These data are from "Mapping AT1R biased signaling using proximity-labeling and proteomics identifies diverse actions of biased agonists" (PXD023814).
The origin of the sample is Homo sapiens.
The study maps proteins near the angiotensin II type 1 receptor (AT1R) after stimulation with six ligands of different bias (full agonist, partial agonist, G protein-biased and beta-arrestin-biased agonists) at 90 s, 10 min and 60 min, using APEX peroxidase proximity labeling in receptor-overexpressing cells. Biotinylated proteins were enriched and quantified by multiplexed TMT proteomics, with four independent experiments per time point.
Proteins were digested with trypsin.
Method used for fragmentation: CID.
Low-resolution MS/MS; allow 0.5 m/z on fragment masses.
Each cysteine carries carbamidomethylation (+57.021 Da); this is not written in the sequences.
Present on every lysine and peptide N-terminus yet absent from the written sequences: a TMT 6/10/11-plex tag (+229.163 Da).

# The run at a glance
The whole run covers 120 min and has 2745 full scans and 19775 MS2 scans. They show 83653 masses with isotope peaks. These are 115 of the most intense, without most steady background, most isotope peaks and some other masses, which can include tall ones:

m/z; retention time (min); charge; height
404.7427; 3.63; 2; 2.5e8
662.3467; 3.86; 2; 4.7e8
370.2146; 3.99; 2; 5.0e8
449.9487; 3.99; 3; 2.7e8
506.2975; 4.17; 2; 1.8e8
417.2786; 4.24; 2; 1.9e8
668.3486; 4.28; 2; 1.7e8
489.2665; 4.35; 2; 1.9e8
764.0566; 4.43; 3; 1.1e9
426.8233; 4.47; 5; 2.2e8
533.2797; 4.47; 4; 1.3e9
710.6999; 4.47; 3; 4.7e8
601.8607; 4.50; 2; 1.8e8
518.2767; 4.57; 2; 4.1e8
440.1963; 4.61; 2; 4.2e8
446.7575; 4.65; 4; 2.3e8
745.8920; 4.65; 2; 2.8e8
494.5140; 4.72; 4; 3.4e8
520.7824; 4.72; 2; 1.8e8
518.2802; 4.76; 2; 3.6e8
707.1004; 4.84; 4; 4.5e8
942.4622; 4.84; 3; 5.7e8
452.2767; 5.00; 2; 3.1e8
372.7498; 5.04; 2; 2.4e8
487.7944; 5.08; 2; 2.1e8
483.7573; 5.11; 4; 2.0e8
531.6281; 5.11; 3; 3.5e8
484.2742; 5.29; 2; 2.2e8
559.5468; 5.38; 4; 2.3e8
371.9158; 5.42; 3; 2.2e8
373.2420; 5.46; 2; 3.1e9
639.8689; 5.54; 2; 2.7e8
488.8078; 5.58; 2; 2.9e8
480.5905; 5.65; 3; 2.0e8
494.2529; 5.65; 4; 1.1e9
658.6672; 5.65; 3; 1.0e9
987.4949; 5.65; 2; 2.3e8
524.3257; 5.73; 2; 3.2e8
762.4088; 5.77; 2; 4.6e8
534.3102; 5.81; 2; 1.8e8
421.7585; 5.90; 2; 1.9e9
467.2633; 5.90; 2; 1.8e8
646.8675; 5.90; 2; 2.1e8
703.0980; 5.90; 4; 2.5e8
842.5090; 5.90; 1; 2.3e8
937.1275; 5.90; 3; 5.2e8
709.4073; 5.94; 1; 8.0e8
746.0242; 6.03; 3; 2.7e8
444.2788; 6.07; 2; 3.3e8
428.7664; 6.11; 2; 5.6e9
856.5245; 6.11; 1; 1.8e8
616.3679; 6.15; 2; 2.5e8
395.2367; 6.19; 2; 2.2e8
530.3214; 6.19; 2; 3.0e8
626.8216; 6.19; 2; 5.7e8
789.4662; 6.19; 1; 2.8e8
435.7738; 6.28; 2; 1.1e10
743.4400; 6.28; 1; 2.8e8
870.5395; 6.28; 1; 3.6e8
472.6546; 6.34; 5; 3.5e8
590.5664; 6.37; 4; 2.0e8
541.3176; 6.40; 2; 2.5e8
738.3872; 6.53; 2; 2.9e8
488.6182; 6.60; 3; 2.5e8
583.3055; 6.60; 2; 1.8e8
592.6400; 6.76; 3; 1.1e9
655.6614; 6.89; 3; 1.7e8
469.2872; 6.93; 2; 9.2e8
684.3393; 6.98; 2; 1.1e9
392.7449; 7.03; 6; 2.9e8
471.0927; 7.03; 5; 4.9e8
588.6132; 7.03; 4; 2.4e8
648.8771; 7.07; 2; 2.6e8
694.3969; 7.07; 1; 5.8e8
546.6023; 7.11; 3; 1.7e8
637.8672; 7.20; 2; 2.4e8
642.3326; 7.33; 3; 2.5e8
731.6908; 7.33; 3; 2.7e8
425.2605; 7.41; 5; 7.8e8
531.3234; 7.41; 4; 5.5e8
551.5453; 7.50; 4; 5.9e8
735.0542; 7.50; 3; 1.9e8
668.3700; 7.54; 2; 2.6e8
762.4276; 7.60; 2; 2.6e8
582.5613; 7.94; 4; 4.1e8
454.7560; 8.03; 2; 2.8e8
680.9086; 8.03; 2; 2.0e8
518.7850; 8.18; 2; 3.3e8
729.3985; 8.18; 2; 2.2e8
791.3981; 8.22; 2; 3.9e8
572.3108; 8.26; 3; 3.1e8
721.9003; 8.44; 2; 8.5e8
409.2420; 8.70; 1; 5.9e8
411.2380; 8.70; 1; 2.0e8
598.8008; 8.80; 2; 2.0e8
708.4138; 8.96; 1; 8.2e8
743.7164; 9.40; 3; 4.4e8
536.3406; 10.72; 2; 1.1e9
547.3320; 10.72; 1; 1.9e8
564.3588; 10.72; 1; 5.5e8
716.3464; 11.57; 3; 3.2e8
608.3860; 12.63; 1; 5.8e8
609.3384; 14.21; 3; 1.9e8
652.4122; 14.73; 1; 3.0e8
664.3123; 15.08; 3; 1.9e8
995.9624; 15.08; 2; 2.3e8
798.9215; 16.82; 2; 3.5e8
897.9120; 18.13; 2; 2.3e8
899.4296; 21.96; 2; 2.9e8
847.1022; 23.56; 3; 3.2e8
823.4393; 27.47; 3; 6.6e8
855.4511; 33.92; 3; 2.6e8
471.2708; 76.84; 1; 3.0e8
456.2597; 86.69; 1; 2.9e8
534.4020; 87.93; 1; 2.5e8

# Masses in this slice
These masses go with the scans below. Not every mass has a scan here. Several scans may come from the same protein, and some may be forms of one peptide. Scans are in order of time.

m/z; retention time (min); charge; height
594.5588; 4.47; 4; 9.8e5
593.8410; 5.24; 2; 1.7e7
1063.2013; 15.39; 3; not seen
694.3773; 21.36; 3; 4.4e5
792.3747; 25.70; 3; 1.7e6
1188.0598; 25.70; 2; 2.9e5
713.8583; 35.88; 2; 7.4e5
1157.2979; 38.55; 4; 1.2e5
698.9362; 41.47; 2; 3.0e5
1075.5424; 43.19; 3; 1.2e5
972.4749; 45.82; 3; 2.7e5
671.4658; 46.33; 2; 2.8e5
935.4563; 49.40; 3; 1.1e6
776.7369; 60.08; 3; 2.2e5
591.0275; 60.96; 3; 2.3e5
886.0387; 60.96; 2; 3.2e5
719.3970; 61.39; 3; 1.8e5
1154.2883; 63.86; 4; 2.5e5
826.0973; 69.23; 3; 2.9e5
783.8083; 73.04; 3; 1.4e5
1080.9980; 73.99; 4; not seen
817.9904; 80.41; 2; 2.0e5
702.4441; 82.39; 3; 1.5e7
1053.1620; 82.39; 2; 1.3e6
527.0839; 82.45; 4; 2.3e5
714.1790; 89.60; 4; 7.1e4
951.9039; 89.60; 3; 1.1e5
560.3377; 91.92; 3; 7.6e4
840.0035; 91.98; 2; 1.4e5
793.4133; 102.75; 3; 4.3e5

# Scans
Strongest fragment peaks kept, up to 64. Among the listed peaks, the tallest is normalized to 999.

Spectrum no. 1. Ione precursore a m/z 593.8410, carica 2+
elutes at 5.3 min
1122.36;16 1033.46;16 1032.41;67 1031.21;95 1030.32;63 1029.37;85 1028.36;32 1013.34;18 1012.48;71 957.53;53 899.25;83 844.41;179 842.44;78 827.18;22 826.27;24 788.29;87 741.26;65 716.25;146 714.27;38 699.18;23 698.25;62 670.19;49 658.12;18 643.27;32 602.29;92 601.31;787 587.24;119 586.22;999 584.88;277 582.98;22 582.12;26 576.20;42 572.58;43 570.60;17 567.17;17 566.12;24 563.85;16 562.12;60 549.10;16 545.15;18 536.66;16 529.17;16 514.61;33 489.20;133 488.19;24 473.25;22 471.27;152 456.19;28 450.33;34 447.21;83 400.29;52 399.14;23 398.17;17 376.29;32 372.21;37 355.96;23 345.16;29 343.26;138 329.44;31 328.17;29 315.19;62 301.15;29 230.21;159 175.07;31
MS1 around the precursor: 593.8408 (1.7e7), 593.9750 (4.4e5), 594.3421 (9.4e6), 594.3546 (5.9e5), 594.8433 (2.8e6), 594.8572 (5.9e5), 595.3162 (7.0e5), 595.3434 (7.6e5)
First choice: GADIGQQIR
Conf.: probable
Not ruled out: GAIDGQQIR - unlikely
Source protein: ATP-dependent RNA helicase DDX3X (DDX3X, O00571) (or a close relative)
Peak annotations (first sequence): 586.22 [b4] | 601.31 [y5] | 584.88 [p-H2O^2] | 587.24 [b4 isotope] | 602.29 [y5 isotope] | 899.25 [b7] | 1012.48 [b8] | 714.27 [y6] | 643.27 [b5] | 175.07 [y1] | 301.15 [y5^2] | 399.14 [y3-NH3] | 473.25 [b3] | 1013.34 [b8 isotope]

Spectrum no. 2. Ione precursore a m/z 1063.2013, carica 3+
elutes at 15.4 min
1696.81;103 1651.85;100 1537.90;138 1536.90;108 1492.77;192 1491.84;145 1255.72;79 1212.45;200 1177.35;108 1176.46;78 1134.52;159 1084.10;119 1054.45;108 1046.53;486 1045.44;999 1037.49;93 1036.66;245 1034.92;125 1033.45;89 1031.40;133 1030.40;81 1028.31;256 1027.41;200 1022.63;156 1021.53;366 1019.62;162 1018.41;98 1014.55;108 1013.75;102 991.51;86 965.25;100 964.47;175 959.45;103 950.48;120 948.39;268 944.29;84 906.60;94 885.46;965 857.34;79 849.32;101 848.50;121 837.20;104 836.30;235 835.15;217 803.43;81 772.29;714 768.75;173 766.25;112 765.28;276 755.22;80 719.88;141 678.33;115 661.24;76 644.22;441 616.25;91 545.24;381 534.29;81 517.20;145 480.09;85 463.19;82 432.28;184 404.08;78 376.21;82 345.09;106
First choice: KQEDGEEYVCPMELGQASGSASK
Conf.: confident
Not ruled out: none in contention
Source protein: Liprin-beta-1 (PPFIBP1, Q86W92)
Peak annotations: 1021.53 [y9] | 765.28 [y6] | 948.39 [y16-H2O^2] | 836.30 [y7] | 1212.45 [b17^2] | 1027.41 [b13^2] | 964.47 [y8] | 768.75 [b9^2] | 1134.52 [y10] | 1022.63 [y9 isotope] | 1491.84 [y13] | 517.20 [y3-NH3] | 1084.10 [b14^2] | 678.33 [y5] | 766.25 [y6 isotope] | 1536.90 [b9] | 837.20 [y7 isotope] | 1696.81 [b10] | 959.45 [b4] | 1651.85 [y14] | 1018.41 [b13-H2O^2] | 376.21 [y1] | 463.19 [y2] | 534.29 [y3] | 1255.72 [b18^2] | 1176.46 [b16^2] | 661.24 [y5-NH3]

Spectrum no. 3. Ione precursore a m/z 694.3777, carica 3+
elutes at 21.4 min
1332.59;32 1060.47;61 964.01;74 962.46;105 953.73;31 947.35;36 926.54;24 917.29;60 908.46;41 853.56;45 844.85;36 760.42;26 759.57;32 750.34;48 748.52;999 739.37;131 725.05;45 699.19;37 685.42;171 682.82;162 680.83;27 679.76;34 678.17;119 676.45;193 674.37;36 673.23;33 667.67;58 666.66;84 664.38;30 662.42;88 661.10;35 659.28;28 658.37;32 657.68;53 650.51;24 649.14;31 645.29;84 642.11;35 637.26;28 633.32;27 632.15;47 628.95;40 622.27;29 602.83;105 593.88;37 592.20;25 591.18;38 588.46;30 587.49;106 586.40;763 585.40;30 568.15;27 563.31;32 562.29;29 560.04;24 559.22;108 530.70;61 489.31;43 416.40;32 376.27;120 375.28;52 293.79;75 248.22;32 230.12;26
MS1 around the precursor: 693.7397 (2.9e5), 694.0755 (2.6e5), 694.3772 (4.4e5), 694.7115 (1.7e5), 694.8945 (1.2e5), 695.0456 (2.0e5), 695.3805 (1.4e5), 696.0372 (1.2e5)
First choice: ETSIDDGLGSQYPLK
Conf.: probable
Not ruled out: none in contention
Source protein: Nuclear factor of activated T-cells, cytoplasmic 3 (NFATC3, Q12968)
Peak annotations: 748.52 [b12^2] | 586.40 [y3] | 739.37 [b12-H2O^2] | 376.27 [y1] | 559.22 [b9^2 or y8-H2O^2] | 587.49 [y3 isotope] | 602.83 [b10^2] | 666.66 [b11^2] | 645.29 [y10-NH3^2 or y10-H2O^2] | 1060.47 [b8] | 489.31 [y2] | 947.35 [b7] | 1332.59 [b11]

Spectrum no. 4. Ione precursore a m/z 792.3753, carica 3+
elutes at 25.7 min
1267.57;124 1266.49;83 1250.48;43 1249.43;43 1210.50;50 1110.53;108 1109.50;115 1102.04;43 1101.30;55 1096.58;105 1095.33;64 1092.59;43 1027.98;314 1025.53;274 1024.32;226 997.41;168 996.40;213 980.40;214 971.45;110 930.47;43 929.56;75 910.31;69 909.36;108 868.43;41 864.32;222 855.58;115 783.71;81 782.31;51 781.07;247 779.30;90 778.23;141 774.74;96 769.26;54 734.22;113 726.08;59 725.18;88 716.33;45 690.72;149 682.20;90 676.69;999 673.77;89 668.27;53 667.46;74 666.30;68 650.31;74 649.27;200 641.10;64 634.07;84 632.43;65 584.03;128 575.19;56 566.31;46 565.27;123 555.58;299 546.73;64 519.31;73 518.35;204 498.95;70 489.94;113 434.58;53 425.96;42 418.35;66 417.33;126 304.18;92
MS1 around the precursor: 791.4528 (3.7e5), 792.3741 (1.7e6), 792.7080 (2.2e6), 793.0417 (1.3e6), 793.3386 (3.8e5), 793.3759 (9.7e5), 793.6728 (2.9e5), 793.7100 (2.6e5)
First choice: STFTDSQLGNADMEMTLER
Conf.: confident
Not ruled out: none in contention
Source protein: Plakophilin-2 (PKP2, Q99959)
Peak annotations: 676.69 [b11^2] | 1024.32 [y8] | 864.32 [b14^2] | 980.40 [b16^2] | 996.40 [b7] | 518.35 [y4] | 649.27 [y5] | 997.41 [b7 isotope] | 690.72 [y12^2] | 778.23 [y6] | 584.03 [b9^2] | 417.33 [y3] | 565.27 [b3] | 855.58 [y15^2] | 1109.50 [b8] | 734.22 [b12^2] | 909.36 [y7] | 304.18 [y2] | 779.30 [y6 isotope] | 634.07 [y11^2] | 1266.49 [y11] | 929.56 [b15^2] | 650.31 [y5 isotope] | 667.46 [b11-H2O^2] | 519.31 [y4 isotope] | 910.31 [y7 isotope] | 666.30 [b4] | 1095.33 [y9] | 566.31 [b3 isotope] | 1249.43 [y11-NH3] | 868.43 [b6]

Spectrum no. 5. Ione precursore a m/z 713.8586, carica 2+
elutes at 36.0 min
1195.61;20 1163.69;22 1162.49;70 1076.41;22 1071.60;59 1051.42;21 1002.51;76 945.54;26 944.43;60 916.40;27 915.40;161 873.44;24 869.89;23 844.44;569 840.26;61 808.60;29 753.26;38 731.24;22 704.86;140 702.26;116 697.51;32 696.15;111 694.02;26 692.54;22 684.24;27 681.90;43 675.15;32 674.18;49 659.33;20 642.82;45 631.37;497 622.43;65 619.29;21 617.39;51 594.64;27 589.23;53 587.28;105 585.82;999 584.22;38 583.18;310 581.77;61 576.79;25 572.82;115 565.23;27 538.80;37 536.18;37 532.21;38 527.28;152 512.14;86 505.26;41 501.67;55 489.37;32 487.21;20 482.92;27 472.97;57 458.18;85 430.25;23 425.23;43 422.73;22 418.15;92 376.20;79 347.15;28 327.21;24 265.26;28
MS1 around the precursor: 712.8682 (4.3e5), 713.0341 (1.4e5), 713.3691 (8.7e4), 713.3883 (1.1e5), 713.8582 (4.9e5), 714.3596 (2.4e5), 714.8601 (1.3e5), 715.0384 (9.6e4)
First choice: EDISGIASCVF
Conf.: confident
Not ruled out: none in contention
Source protein: Lethal(2) giant larvae protein homolog 1 (LLGL1, Q15334)
Peak annotations: 844.44 [b6] | 583.18 [y5] | 915.40 [b7] | 704.86 [p-H2O^2] | 696.15 [y6] | 587.28 [b3] | 512.14 [y4] | 1002.51 [b8] | 1162.49 [b9] | 840.26 [y8] | 425.23 [y3] | 753.26 [y7] | 584.22 [y5 isotope] | 565.23 [y5-H2O] | 916.40 [b7 isotope] | 731.24 [b5] | 1163.69 [b9 isotope]

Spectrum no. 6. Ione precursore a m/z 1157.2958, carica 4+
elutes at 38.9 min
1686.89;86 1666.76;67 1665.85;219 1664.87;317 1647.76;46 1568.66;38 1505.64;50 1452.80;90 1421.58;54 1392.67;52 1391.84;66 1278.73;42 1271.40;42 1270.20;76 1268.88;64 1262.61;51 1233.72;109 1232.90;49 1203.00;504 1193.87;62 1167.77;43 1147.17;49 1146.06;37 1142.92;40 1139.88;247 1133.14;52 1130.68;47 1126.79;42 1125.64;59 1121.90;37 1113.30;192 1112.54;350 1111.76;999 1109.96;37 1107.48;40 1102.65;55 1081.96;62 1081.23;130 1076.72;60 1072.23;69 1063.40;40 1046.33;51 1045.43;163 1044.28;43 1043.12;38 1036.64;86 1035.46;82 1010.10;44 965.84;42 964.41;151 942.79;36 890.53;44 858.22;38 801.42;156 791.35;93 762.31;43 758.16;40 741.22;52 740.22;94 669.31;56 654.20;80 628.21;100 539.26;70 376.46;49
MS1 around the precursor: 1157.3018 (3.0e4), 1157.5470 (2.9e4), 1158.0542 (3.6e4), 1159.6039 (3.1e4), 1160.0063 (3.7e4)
First choice: YQQLQNEEESGEPEQAAGDAPPPYSSISAESAAYFDYK selected as M+1
Conf.: confident
Not ruled out: none in contention
Source protein: NEDD4 family-interacting protein 1 (NDFIP1, Q9BT67)
Peak annotations: 1111.76 [y18^2] | 1203.00 [b20^2] | 1664.87 [b12] | 1665.85 [b12 isotope] | 1045.43 [b16^2] | 801.42 [y4] | 964.41 [y5] | 1081.23 [b17^2] | 1035.46 [y6] | 654.20 [y3] | 539.26 [y2] | 1268.88 [y22^2] | 1262.61 [b8] | 1147.17 [y19^2] | 1647.76 [b12-NH3] | 890.53 [b5] | 762.31 [b4]

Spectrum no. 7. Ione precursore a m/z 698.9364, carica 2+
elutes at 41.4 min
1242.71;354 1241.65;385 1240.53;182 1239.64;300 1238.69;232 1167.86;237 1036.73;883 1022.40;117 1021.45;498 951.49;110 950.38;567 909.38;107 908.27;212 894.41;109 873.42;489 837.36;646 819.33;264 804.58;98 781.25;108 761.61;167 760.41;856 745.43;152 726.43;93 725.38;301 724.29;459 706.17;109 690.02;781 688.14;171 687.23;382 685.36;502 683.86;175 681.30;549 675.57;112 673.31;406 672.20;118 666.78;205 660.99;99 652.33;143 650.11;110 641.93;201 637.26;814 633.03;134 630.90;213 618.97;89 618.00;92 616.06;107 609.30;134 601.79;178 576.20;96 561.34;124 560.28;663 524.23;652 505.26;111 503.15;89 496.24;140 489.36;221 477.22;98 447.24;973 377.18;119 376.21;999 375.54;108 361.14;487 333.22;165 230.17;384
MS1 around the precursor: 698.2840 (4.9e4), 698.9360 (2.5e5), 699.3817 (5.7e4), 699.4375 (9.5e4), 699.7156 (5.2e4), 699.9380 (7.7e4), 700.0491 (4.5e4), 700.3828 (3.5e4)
First choice: MYLSLIAK
Conf.: confident
Not ruled out: none in contention
Source protein: Plakophilin-2 (PKP2, Q99959)
Peak annotations: 376.21 [y1] | 447.24 [y2] | 1036.73 [y7] | 760.41 [y5] | 637.26 [b3] | 690.02 [p-H2O^2] | 560.28 [y3] | 524.23 [b2] | 837.36 [b5] | 950.38 [b6] | 1021.45 [b7] | 873.42 [y6] | 361.14 [b1] | 724.29 [b4] | 673.31 [y4] | 819.33 [b5-H2O] | 333.22 [a1] | 496.24 [a2] | 609.30 [a3] | 561.34 [y3 isotope] | 377.18 [y1 isotope] | 1022.40 [b7 isotope] | 951.49 [b6 isotope]

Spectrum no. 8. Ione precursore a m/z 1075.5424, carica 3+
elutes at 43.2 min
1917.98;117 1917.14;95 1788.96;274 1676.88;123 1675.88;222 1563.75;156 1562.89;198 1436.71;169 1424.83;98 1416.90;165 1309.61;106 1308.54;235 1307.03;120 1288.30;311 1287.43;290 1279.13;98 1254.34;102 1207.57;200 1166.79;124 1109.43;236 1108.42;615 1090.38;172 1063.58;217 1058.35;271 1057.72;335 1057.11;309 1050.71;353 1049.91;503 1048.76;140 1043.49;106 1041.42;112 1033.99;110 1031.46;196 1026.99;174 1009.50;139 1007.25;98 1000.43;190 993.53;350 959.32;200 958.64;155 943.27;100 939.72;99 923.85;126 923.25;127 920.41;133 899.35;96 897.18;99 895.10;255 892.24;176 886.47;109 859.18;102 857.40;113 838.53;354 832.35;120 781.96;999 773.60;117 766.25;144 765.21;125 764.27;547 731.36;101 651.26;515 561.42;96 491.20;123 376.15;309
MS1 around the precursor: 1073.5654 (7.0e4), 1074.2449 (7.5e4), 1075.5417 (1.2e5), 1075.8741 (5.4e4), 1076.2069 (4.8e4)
First choice: PETSFEENDGNIILGATVDTQLCDK
Conf.: confident
Not ruled out: none in contention
Source protein: Liprin-beta-1 (PPFIBP1, Q86W92)
Peak annotations: 781.96 [b12^2] | 1108.42 [y7] | 764.27 [y4] | 651.26 [y3] | 1049.91 [b18-H2O^2] | 838.53 [b13^2] | 993.53 [y6] | 376.15 [y1] | 1287.43 [b22^2] | 1788.96 [b14] | 895.10 [b14^2] | 1109.43 [y7 isotope] | 1308.54 [y9] | 1675.88 [b13] | 1207.57 [y8] | 959.32 [b16^2] | 1031.46 [y17^2 or b7-H2O] | 1000.43 [b17-H2O^2] | 892.24 [y5] | 1436.71 [y11] | 1009.50 [b17^2] | 920.41 [b6] | 923.25 [b15^2] | 765.21 [y4 isotope] | 1676.88 [b13 isotope] | 491.20 [y2] | 832.35 [y13^2] | 1309.61 [y9 isotope]

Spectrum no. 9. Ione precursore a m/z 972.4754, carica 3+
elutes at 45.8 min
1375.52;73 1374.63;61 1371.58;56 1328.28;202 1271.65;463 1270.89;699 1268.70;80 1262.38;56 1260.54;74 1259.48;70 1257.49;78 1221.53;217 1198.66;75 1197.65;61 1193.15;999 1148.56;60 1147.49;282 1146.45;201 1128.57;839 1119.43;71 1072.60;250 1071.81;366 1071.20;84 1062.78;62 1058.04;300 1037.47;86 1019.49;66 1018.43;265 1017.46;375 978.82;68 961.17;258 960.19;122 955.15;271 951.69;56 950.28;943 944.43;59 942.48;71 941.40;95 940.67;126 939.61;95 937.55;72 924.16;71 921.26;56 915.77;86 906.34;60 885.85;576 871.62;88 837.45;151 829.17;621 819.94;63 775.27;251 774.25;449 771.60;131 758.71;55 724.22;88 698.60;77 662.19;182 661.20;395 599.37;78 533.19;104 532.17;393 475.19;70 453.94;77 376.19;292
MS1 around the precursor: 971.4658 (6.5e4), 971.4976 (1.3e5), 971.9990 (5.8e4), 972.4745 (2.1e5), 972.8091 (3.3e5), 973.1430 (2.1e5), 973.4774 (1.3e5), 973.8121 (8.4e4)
First choice: EHEVLSLCSEQDIEGWLEGVNSR
Conf.: confident
Not ruled out: none in contention
Source protein: Sorting nexin-18 (SNX18, Q96RF0)
Peak annotations: 950.28 [b14^2] | 1270.89 [b20^2] | 829.17 [b12^2] | 885.85 [b13^2] | 774.25 [y7] | 661.20 [y6] | 532.17 [y5] | 1017.46 [y9] | 1071.81 [b16^2] | 376.19 [y3] | 1018.43 [y9 isotope] | 775.27 [y7 isotope] | 1221.53 [b19^2] | 1146.45 [y10] | 662.19 [y6 isotope] | 837.45 [b5] | 771.60 [b11^2] | 533.19 [y5 isotope] | 939.61 [y16^2] | 941.40 [b14-NH3^2 or b14-H2O^2] | 724.22 [b4] | 1037.47 [b7] | 599.37 [b8^2] | 1259.48 [y11] | 475.19 [y4] | 819.94 [b12-H2O^2] | 1197.65 [b8] | 1374.63 [y12] | 906.34 [b6-H2O] | 1371.58 [b22^2]

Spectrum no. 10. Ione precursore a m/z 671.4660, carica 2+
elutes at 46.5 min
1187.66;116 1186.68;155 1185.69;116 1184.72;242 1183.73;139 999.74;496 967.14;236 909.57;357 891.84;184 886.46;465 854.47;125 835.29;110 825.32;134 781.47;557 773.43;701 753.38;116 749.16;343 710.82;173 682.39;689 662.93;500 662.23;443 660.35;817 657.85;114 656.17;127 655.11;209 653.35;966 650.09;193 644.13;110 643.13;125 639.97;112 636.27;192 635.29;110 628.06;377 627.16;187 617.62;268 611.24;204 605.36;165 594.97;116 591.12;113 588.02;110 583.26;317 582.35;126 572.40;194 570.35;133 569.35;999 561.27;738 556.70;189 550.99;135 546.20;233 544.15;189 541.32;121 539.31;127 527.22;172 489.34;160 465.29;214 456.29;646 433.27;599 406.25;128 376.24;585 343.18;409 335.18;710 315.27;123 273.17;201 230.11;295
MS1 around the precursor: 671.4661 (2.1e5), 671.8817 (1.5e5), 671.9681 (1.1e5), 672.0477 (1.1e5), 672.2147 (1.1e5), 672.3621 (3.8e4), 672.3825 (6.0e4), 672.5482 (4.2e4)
First choice: LLLLVQGK
Conf.: confident
Not ruled out: none in contention
Source protein: Nucleolar protein 3 (NOL3, O60936)
Peak annotations: 569.35 [b3] | 660.35 [y4] | 561.27 [y3] | 773.43 [y5] | 682.39 [b4] | 456.29 [b2] | 433.27 [y2] | 376.24 [y1] | 781.47 [b5] | 662.93 [p-H2O^2] | 999.74 [y7] | 886.46 [y6] | 343.18 [b1] | 909.57 [b6] | 570.35 [b3 isotope] | 315.27 [a1] | 541.32 [a3]

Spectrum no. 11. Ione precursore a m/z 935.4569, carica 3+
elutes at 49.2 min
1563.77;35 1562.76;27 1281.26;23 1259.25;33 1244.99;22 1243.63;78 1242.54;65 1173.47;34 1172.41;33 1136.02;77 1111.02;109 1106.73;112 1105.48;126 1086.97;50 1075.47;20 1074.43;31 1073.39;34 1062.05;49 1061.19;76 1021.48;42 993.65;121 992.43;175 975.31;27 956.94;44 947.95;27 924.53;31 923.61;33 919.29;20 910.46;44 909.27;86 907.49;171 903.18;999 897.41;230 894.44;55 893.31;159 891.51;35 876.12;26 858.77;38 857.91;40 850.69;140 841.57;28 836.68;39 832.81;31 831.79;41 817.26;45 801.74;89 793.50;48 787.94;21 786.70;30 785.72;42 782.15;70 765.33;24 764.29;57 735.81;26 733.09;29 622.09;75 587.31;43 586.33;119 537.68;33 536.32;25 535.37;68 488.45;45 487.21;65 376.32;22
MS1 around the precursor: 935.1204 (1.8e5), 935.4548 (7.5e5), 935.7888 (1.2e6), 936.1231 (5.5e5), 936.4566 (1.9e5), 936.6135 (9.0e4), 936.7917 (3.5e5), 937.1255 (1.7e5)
First choice: TSS[Phospho]VPEYVYNLHLVENDFVGGR
Conf.: possible
Not ruled out: TS[Phospho]SVPEYVYNLHLVENDFVGGR - unlikely; T[Phospho]SSVPEYVYNLHLVENDFVGGR - unlikely
Source protein: Plakophilin-2 (PKP2, Q99959)
Peak annotations (first sequence): 903.18 [p-H3PO4^3] | 992.43 [y9] | 893.31 [y8] | 850.69 [b12^2] | 1105.48 [y10] | 586.33 [b4-H3PO4] | 1111.02 [y19^2] | 801.74 [b12-H3PO4^2] | 1061.19 [y18^2] | 535.37 [y5] | 1242.54 [y11] | 487.21 [b3-H3PO4] | 764.29 [y7] | 894.44 [y8 isotope] | 1086.97 [b17-H3PO4^2] | 587.31 [b4-H3PO4 isotope] | 1073.39 [b7] | 1172.41 [b8] | 1562.76 [b11] | 536.32 [y5 isotope] | 765.33 [y7 isotope]

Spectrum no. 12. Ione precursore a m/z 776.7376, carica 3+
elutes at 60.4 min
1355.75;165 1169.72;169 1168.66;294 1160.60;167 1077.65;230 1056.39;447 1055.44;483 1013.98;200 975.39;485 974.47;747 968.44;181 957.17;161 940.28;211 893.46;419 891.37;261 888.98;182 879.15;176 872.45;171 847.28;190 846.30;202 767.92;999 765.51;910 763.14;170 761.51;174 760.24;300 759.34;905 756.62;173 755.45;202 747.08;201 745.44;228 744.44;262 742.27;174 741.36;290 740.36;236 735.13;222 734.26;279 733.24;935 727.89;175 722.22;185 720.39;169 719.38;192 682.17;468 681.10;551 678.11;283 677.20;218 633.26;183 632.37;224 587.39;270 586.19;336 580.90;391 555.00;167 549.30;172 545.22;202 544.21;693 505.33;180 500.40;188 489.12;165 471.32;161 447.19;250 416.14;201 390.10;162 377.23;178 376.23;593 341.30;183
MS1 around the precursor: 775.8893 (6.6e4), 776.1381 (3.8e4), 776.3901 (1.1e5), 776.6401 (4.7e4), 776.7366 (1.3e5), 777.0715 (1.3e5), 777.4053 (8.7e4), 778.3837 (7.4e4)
First choice: CPVFLQWLDCVHQLQR
Conf.: confident
Not ruled out: none in contention
Source protein: Phosphatidylinositol-3,5-bisphosphate 3-phosphatase MTMR3 (MTMR3, Q13615)
Peak annotations: 733.24 [b4] | 974.47 [b6] | 544.21 [y4] | 681.10 [y5] | 975.39 [b6 isotope] | 1055.44 [y8] | 586.19 [b3] | 734.26 [b4 isotope] | 1077.65 [b15^2] | 940.28 [y7] | 846.30 [b5] | 545.22 [y4 isotope] | 416.14 [y3] | 341.30 [y5^2] | 1160.60 [b7] | 390.10 [b1] | 957.17 [b13^2]

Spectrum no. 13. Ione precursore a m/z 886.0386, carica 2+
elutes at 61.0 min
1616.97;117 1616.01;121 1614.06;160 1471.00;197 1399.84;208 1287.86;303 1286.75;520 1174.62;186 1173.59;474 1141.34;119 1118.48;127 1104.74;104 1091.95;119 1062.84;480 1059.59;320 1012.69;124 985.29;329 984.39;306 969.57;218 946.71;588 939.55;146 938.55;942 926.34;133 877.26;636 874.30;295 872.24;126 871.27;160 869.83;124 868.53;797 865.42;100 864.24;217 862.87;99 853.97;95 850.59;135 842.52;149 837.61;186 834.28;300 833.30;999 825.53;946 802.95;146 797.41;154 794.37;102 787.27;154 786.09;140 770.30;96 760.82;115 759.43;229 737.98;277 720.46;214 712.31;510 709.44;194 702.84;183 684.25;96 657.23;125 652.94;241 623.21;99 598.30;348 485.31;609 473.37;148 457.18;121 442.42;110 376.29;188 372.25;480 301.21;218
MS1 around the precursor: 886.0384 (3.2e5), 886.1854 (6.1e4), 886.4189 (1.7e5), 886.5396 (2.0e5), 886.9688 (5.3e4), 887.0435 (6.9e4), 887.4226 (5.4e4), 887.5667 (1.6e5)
First choice: AAILNLLPITSYPR
Conf.: confident
Not ruled out: none in contention
Source protein: Protein sidekick-1 (SDK1, Q7Z5N4)
Peak annotations: 833.30 [y7] | 825.53 [b6] | 938.55 [b7] | 877.26 [p-H2O^2] | 485.31 [b3] | 946.71 [y8] | 1286.75 [y11] | 712.31 [b5] | 372.25 [b2] | 1173.59 [y10] | 598.30 [b4] | 1059.59 [y9] | 1287.86 [y11 isotope] | 834.28 [y7 isotope] | 301.21 [b1] | 1399.84 [y12] | 1174.62 [y10 isotope] | 939.55 [b7 isotope] | 457.18 [a3] | 623.21 [y5]

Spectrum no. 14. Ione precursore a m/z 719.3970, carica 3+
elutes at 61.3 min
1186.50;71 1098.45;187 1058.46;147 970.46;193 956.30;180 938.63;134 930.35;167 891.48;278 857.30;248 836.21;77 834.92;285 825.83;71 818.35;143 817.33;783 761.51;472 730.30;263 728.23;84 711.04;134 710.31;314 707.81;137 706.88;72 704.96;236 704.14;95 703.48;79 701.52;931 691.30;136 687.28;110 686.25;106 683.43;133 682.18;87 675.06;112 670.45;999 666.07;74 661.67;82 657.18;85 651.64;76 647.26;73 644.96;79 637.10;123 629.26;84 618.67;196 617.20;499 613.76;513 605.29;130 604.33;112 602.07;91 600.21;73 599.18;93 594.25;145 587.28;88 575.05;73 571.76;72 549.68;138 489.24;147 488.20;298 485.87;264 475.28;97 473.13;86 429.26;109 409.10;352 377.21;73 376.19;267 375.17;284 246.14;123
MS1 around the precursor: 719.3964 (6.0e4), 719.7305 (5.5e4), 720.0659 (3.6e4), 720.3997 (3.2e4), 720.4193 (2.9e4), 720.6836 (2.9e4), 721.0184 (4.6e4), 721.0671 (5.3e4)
First choice: QLEQELQQLSLELEAR
Conf.: confident
Not ruled out: none in contention
Source protein: Leucine zipper putative tumor suppressor 2 (LZTS2, Q9BRK4)
Peak annotations: 670.45 [b9^2] | 817.33 [y7] | 613.76 [b8^2] | 617.20 [y5] | 761.51 [b11-H2O^2] | 409.10 [y7^2] | 710.31 [b4-H2O] | 488.20 [y4] | 375.17 [y3] | 730.30 [y6] | 857.30 [b5] | 704.96 [b10-H2O^2] | 970.46 [b6] | 1098.45 [b7] | 930.35 [y8] | 1058.46 [y9] | 594.25 [y10^2] | 818.35 [y7 isotope] | 246.14 [y2] | 599.18 [y5-H2O] | 728.23 [b4] | 1186.50 [y10] | 825.83 [b12-H2O^2]

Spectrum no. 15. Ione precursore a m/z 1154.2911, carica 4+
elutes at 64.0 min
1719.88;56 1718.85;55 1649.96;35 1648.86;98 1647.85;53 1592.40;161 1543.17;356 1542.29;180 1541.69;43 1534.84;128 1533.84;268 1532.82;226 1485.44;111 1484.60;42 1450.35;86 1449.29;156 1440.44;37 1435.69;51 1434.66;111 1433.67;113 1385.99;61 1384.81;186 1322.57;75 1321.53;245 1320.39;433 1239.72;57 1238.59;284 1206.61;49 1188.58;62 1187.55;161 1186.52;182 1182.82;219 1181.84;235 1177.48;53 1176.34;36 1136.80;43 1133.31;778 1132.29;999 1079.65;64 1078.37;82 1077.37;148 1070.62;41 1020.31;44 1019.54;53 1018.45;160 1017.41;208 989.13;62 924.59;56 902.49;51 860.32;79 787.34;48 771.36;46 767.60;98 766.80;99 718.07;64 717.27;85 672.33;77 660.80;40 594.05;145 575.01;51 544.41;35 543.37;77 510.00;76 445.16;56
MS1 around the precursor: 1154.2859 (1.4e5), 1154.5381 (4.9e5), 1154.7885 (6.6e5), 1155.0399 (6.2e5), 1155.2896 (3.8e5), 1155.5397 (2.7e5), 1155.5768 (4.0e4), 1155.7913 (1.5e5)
First choice: SLLEDDDMGDLVDAEEYLVPQQGFFCPDPAPGAGGMVHHR
Conf.: probable
Not ruled out: none in contention
Source protein: Receptor tyrosine-protein kinase erbB-2 (ERBB2, P04626)
Peak annotations: 1132.29 [y21^2] | 1320.39 [b10] | 1238.59 [y23^2 or y34^3] | 1321.53 [b10 isotope] | 1181.84 [y22^2] | 1532.82 [b12 or y28-H2O^2] | 1017.41 [b7] | 1186.52 [y12] | 1187.55 [y12 isotope] | 1018.45 [y10] | 594.05 [y12^2] | 1433.67 [b11] | 1434.66 [b11 isotope] | 766.80 [b12^2] | 672.33 [b4] | 543.37 [b3] | 1719.88 [b14 isotope] | 1718.85 [b14] | 1177.48 [a9] | 902.49 [b6] | 787.34 [b5] | 1484.60 [y27^2] | 544.41 [b3 isotope]

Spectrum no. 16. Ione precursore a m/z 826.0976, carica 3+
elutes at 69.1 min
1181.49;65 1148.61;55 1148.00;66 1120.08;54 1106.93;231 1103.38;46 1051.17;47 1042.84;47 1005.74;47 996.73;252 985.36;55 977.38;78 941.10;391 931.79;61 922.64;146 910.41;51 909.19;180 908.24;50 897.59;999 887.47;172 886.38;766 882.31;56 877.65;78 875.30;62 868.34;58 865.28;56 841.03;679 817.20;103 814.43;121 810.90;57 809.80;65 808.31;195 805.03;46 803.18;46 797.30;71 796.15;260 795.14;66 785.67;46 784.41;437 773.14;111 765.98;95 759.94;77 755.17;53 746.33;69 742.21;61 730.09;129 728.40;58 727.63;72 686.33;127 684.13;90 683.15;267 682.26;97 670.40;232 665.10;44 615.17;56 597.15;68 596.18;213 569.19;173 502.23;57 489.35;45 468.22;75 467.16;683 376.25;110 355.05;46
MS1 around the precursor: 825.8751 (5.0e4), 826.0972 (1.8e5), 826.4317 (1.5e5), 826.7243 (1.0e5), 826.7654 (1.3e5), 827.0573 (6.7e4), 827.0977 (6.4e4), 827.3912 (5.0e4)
First choice: VEEVSLPEQVDIIISEPMGY
Conf.: probable
Not ruled out: none in contention
Source protein: Histone-arginine methyltransferase CARM1 (CARM1, Q86X55)
Peak annotations: 897.59 [b14^2] | 886.38 [b6] | 467.16 [y4] | 841.03 [b13^2] | 784.41 [b12^2] | 941.10 [b15^2] | 683.15 [y6] | 796.15 [y7] | 670.40 [b10^2] | 596.18 [y5] | 909.19 [y8] | 569.19 [b3-H2O] | 887.47 [b6 isotope] | 686.33 [b4] | 773.14 [b5] | 684.13 [y6 isotope] | 468.22 [y4 isotope] | 797.30 [y7 isotope] | 597.15 [y5 isotope] | 1148.00 [b19^2] | 868.34 [b6-H2O] | 665.10 [y6-H2O]

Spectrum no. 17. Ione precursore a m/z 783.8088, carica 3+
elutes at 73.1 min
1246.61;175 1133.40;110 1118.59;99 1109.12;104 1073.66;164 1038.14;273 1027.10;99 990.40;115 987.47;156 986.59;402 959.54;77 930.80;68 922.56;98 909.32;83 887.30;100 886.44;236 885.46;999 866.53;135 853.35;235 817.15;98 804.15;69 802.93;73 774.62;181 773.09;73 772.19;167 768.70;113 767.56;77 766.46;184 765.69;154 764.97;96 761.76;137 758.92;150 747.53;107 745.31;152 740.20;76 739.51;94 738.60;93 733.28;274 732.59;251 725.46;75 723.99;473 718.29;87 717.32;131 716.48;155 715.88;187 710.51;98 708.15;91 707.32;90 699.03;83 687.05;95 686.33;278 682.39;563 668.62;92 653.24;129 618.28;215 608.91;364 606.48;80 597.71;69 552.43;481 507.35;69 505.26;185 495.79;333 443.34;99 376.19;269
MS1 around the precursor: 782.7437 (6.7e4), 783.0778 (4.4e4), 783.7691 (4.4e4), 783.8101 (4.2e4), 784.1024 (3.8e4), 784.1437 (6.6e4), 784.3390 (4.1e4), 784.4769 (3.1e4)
First choice: VQWPLHILFTPAVLEK
Conf.: confident
Not ruled out: none in contention
Source protein: Gamma-tubulin complex component 4 (TUBGCP4, Q9UGJ1)
Peak annotations: 885.46 [y6] | 682.39 [b9^2] | 552.43 [b7^2] | 723.99 [b10-H2O^2] | 986.59 [y7] | 608.91 [b8^2] | 495.79 [b6^2] | 376.19 [y1] | 886.44 [y6 isotope] | 853.35 [b5] | 618.28 [y3] | 505.26 [y2] | 1246.61 [y9] | 866.53 [b13^2] | 990.40 [b6] | 443.34 [y6^2] | 817.15 [b12^2]

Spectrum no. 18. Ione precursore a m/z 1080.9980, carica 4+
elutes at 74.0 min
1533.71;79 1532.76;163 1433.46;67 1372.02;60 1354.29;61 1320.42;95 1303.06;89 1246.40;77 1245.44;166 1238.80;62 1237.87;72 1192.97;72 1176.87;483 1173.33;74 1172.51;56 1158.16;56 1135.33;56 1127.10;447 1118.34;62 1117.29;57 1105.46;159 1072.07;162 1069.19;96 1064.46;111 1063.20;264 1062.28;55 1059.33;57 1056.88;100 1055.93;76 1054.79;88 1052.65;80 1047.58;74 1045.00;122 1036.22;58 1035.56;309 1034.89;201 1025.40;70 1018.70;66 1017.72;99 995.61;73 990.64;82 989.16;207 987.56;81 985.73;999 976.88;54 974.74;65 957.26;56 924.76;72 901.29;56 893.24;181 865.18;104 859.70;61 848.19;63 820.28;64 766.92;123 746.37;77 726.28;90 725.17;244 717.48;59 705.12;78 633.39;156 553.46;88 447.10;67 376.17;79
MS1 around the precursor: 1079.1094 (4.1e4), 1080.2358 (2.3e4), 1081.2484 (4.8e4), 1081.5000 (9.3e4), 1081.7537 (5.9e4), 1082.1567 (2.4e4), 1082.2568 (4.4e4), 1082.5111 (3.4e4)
Compared with scan 15, this peptide measures about 293.17 Da lighter. The peaks in common include that scan's b10, b11 and b12^2. Moved by the same mass, divided by the ion's charge: that scan's y10 to 725.17 (y8 here), y12 to 893.24 (y10 here), y12^2 to 447.10 (y10^2 here), y21^2 to 985.73 (y19^2 here), y22^2 to 1034.89 (y20^2 here).
First choice: SLLEDDDMGDLVDAEEYLVPQQGFFCPDPAPGAGGMVH
Conf.: probable
Not ruled out: none in contention
Source protein: Receptor tyrosine-protein kinase erbB-2 (ERBB2, P04626)
Peak annotations: 985.73 [y19^2] | 1176.87 [b19^2] | 1127.10 [b18^2] | 725.17 [y8] | 1034.89 [y20^2] | 893.24 [y10] | 1532.76 [b12] | 1105.46 [y12] | 633.39 [y13^2] | 766.92 [b12^2] | 1320.42 [b10] | 726.28 [y8 isotope] | 553.46 [y12^2] | 1533.71 [b12 isotope] | 447.10 [y10^2] | 1433.46 [b11]

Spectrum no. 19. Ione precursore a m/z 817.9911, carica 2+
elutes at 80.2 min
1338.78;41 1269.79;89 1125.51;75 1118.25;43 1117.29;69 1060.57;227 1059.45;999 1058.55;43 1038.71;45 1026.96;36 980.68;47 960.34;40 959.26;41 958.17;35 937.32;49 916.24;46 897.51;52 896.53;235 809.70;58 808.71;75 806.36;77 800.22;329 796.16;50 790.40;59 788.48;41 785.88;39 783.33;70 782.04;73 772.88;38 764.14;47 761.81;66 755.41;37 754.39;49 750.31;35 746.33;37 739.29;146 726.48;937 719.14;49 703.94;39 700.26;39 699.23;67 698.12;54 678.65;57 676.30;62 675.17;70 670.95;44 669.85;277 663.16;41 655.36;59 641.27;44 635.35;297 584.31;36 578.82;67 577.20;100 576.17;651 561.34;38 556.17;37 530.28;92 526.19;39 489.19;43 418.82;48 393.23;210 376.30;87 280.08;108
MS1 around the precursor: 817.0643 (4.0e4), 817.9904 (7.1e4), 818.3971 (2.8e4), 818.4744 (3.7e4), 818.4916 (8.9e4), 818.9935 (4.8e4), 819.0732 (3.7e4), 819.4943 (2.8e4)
First choice: LQIAQLYPISIF
Conf.: confident
Not ruled out: none in contention
Source protein: Disks large homolog 1 (DLG1, Q12959)
Peak annotations: 1059.45 [b7] | 576.17 [y5] | 896.53 [b6] | 1060.57 [b7 isotope] | 739.29 [y6] | 577.20 [y5 isotope] | 1269.79 [b9] | 783.33 [b5] | 655.36 [b4] | 897.51 [b6 isotope] | 1338.78 [b10-H2O] | 556.17 [a3] | 584.31 [b3]

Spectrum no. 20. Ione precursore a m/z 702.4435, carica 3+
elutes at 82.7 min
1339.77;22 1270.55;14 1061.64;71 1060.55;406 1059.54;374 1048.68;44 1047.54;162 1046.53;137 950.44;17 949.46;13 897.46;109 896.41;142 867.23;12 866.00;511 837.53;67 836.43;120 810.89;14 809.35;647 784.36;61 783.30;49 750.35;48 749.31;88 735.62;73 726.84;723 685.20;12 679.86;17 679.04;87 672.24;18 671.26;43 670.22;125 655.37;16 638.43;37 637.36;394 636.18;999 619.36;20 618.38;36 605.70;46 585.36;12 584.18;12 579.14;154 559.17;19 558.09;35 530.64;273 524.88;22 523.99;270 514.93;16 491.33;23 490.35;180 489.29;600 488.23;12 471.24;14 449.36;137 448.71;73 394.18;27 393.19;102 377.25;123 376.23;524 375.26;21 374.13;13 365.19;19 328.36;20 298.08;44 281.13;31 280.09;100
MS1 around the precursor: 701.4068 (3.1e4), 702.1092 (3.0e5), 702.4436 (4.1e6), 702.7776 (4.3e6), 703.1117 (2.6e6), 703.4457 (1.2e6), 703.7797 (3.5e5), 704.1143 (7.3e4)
Relative to scan 19, the neutral mass is about 470.34 Da heavier. Recurring here: scan 19's b5, b6 and b7. Moved by the same mass: that scan's y5 to 1046.53 (y7 here).
First choice: LQIAQLYPISIFIK
Conf.: confident
Not ruled out: none in contention
Source protein: Disks large homolog 1 (DLG1, Q12959)
Peak annotations: 636.18 [y3] | 809.35 [b12^2] | 489.29 [y2] | 376.23 [y1] | 866.00 [b13^2] | 637.36 [y3 isotope] | 1059.54 [b7] | 530.64 [b7^2] | 523.99 [y7^2] | 490.35 [y2 isotope] | 579.14 [b8^2] | 896.41 [b6] | 1046.53 [y7] | 670.22 [b10-H2O^2 or b10-NH3^2] | 377.25 [y1 isotope] | 836.43 [y5] | 749.31 [y4] | 679.04 [b10^2] | 448.71 [b6^2] | 735.62 [b11^2] | 837.53 [y5 isotope] | 783.30 [b5] | 750.35 [y4 isotope] | 605.70 [y8^2] | 618.38 [y3-H2O] | 375.26 [y4^2]

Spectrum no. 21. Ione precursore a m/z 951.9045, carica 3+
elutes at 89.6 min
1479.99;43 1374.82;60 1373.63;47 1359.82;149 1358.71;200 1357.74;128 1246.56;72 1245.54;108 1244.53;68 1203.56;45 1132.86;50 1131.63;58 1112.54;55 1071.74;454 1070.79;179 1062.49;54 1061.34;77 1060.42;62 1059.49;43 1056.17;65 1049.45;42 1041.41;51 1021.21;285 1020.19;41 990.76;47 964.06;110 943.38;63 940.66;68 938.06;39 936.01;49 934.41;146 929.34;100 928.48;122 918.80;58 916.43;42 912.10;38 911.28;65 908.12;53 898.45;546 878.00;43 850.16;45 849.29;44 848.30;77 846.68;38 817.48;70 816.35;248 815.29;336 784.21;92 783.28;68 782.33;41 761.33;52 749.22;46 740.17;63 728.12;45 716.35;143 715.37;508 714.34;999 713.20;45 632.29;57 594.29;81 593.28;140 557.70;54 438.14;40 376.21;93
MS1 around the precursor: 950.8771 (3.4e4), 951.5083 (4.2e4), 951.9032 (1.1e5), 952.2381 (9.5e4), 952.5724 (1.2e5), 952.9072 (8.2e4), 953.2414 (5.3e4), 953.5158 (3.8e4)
First choice: YSLPASPSVILPIQVMLTPLQK
Conf.: confident
Not ruled out: none in contention
Source protein: RAD50-interacting protein 1 (RINT1, Q6NUQ1)
Peak annotations: 714.34 [y4] | 898.45 [b15^2] | 715.37 [y4 isotope] | 815.29 [y5] | 1070.79 [b18^2] | 593.28 [b3] | 1357.74 [b11] | 928.48 [y6] | 376.21 [y1] | 784.21 [b13^2] | 1244.53 [b10] | 761.33 [b5] | 1059.49 [y7] | 1020.19 [b17^2]

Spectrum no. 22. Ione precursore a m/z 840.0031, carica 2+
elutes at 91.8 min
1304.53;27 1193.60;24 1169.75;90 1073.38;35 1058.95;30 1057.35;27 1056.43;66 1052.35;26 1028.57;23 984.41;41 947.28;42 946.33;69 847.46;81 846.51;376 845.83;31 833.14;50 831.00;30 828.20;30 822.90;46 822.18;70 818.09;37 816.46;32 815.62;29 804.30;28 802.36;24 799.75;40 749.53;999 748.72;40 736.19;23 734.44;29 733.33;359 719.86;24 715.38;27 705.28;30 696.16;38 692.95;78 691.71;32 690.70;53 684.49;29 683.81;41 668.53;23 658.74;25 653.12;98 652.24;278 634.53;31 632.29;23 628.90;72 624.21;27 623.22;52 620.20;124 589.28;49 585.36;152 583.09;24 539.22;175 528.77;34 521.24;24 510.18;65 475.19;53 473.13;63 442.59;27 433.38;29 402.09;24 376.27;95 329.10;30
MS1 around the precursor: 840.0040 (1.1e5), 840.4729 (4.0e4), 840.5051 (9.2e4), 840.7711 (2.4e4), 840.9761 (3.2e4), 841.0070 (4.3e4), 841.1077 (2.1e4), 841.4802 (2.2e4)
First choice: TAAFLLPILSQIY
Conf.: confident
Not ruled out: none in contention
Source protein: ATP-dependent RNA helicase DDX3X (DDX3X, O00571) (or a close relative)
Peak annotations: 846.51 [b6] | 733.33 [b5] | 620.20 [b4] | 1169.75 [b9] | 847.46 [b6 isotope] | 946.33 [y8] | 1056.43 [b8] | 510.18 [y4] | 473.13 [b3] | 623.22 [y5] | 947.28 [y8 isotope] | 705.28 [a5] | 734.44 [b5 isotope] | 715.38 [b5-H2O] | 624.21 [y5 isotope] | 1057.35 [b8 isotope] | 402.09 [b2] | 736.19 [y6] | 1028.57 [a8]

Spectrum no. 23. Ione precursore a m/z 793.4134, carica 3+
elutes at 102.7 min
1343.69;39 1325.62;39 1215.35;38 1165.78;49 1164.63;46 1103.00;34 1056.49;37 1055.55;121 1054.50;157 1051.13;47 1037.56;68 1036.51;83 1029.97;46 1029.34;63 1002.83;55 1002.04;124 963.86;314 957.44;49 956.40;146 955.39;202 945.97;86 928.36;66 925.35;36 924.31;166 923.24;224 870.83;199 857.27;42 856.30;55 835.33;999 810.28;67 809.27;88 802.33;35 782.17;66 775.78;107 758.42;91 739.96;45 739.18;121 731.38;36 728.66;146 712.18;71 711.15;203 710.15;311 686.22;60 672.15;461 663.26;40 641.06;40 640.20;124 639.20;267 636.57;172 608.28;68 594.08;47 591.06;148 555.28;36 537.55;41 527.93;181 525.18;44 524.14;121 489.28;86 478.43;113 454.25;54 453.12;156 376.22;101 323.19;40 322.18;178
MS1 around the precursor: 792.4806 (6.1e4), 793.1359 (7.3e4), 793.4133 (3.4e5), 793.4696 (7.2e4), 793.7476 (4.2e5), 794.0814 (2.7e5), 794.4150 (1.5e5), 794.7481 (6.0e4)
First choice: PDIMLGVVCGALNVADAMFR
Conf.: confident
Not ruled out: none in contention
Source protein: Acetyl-CoA carboxylase 2 (ACACB, O00763)
Peak annotations: 835.33 [b14^2] | 672.15 [b11^2] | 963.86 [b17^2] | 710.15 [y6] | 639.20 [y5] | 923.24 [y8] | 955.39 [b7] | 870.83 [b15^2] | 527.93 [b8^2] | 322.18 [y2] | 636.57 [b10^2] | 924.31 [y8 isotope] | 1054.50 [b8] | 453.12 [y3] | 956.40 [b7 isotope] | 728.66 [b12^2] | 640.20 [y5 isotope] | 524.14 [y4] | 1055.55 [b8 isotope] | 809.27 [y7] | 1036.51 [y9 or b8-H2O] | 686.22 [b4] | 856.30 [b6] | 454.25 [y3 isotope] | 525.18 [y4 isotope] | 555.28 [b3]

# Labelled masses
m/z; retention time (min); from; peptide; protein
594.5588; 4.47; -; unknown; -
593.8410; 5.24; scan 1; GADIGQQIR; DDX3X (or a close relative)
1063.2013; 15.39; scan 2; KQEDGEEYVCPMELGQASGSASK; PPFIBP1
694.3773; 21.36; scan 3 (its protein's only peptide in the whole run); ETSIDDGLGSQYPLK; NFATC3 (rests on one peptide)
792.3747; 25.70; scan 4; STFTDSQLGNADMEMTLER; PKP2
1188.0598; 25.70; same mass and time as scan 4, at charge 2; STFTDSQLGNADMEMTLER; PKP2
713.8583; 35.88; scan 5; EDISGIASCVF; LLGL1
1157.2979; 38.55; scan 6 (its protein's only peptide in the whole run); YQQLQNEEESGEPEQAAGDAPPPYSSISAESAAYFDYK selected as M+1; NDFIP1 (rests on one peptide)
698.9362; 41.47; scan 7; MYLSLIAK; PKP2
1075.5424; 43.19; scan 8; PETSFEENDGNIILGATVDTQLCDK; PPFIBP1
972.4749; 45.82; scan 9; EHEVLSLCSEQDIEGWLEGVNSR; SNX18
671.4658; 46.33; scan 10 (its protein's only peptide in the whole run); LLLLVQGK; NOL3 (rests on one peptide)
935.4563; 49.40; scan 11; TSS[Phospho]VPEYVYNLHLVENDFVGGR (site uncertain); PKP2
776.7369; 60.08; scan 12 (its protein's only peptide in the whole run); CPVFLQWLDCVHQLQR; MTMR3 (rests on one peptide)
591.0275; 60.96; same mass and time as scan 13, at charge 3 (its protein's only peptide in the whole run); AAILNLLPITSYPR; SDK1 (rests on one peptide)
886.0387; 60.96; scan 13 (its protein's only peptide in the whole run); AAILNLLPITSYPR; SDK1 (rests on one peptide)
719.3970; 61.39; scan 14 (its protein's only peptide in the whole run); QLEQELQQLSLELEAR; LZTS2 (rests on one peptide)
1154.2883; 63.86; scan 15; SLLEDDDMGDLVDAEEYLVPQQGFFCPDPAPGAGGMVHHR; ERBB2
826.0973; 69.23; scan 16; VEEVSLPEQVDIIISEPMGY; CARM1
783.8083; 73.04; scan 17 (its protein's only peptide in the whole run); VQWPLHILFTPAVLEK; TUBGCP4 (rests on one peptide)
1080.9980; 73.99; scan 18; SLLEDDDMGDLVDAEEYLVPQQGFFCPDPAPGAGGMVH; ERBB2
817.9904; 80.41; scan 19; LQIAQLYPISIF; DLG1
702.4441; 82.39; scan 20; LQIAQLYPISIFIK; DLG1
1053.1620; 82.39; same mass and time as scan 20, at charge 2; LQIAQLYPISIFIK; DLG1
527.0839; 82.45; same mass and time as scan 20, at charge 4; LQIAQLYPISIFIK; DLG1
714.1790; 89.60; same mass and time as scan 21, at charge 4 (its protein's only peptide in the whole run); YSLPASPSVILPIQVMLTPLQK; RINT1 (rests on one peptide)
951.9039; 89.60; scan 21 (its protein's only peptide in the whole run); YSLPASPSVILPIQVMLTPLQK; RINT1 (rests on one peptide)
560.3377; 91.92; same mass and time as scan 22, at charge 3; TAAFLLPILSQIY; DDX3X (or a close relative)
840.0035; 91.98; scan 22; TAAFLLPILSQIY; DDX3X (or a close relative)
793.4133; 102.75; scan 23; PDIMLGVVCGALNVADAMFR; ACACB

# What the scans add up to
- Scans 1 and 22: 2 peptides of ATP-dependent RNA helicase DDX3X (DDX3X, O00571). These scans cover residues 231-243 and 303-311 of its 662 residues. Each could also come from a close relative.
- Scans 2 and 8: 2 peptides of Liprin-beta-1 (PPFIBP1, Q86W92). These scans cover residues 431-455 and 917-939 of its 1011 residues.
- Scans 4, 7 and 11: 3 peptides of Plakophilin-2 (PKP2, Q99959). These scans cover residues 80-101, 337-355 and 685-692 of its 881 residues.
- Scans 15 and 18: 2 peptides of Receptor tyrosine-protein kinase erbB-2 (ERBB2, P04626). These scans cover residues 1007-1046 of its 1255 residues.
- Scans 19 and 20: 2 peptides of Disks large homolog 1 (DLG1, Q12959). These scans cover residues 818-831 of its 904 residues.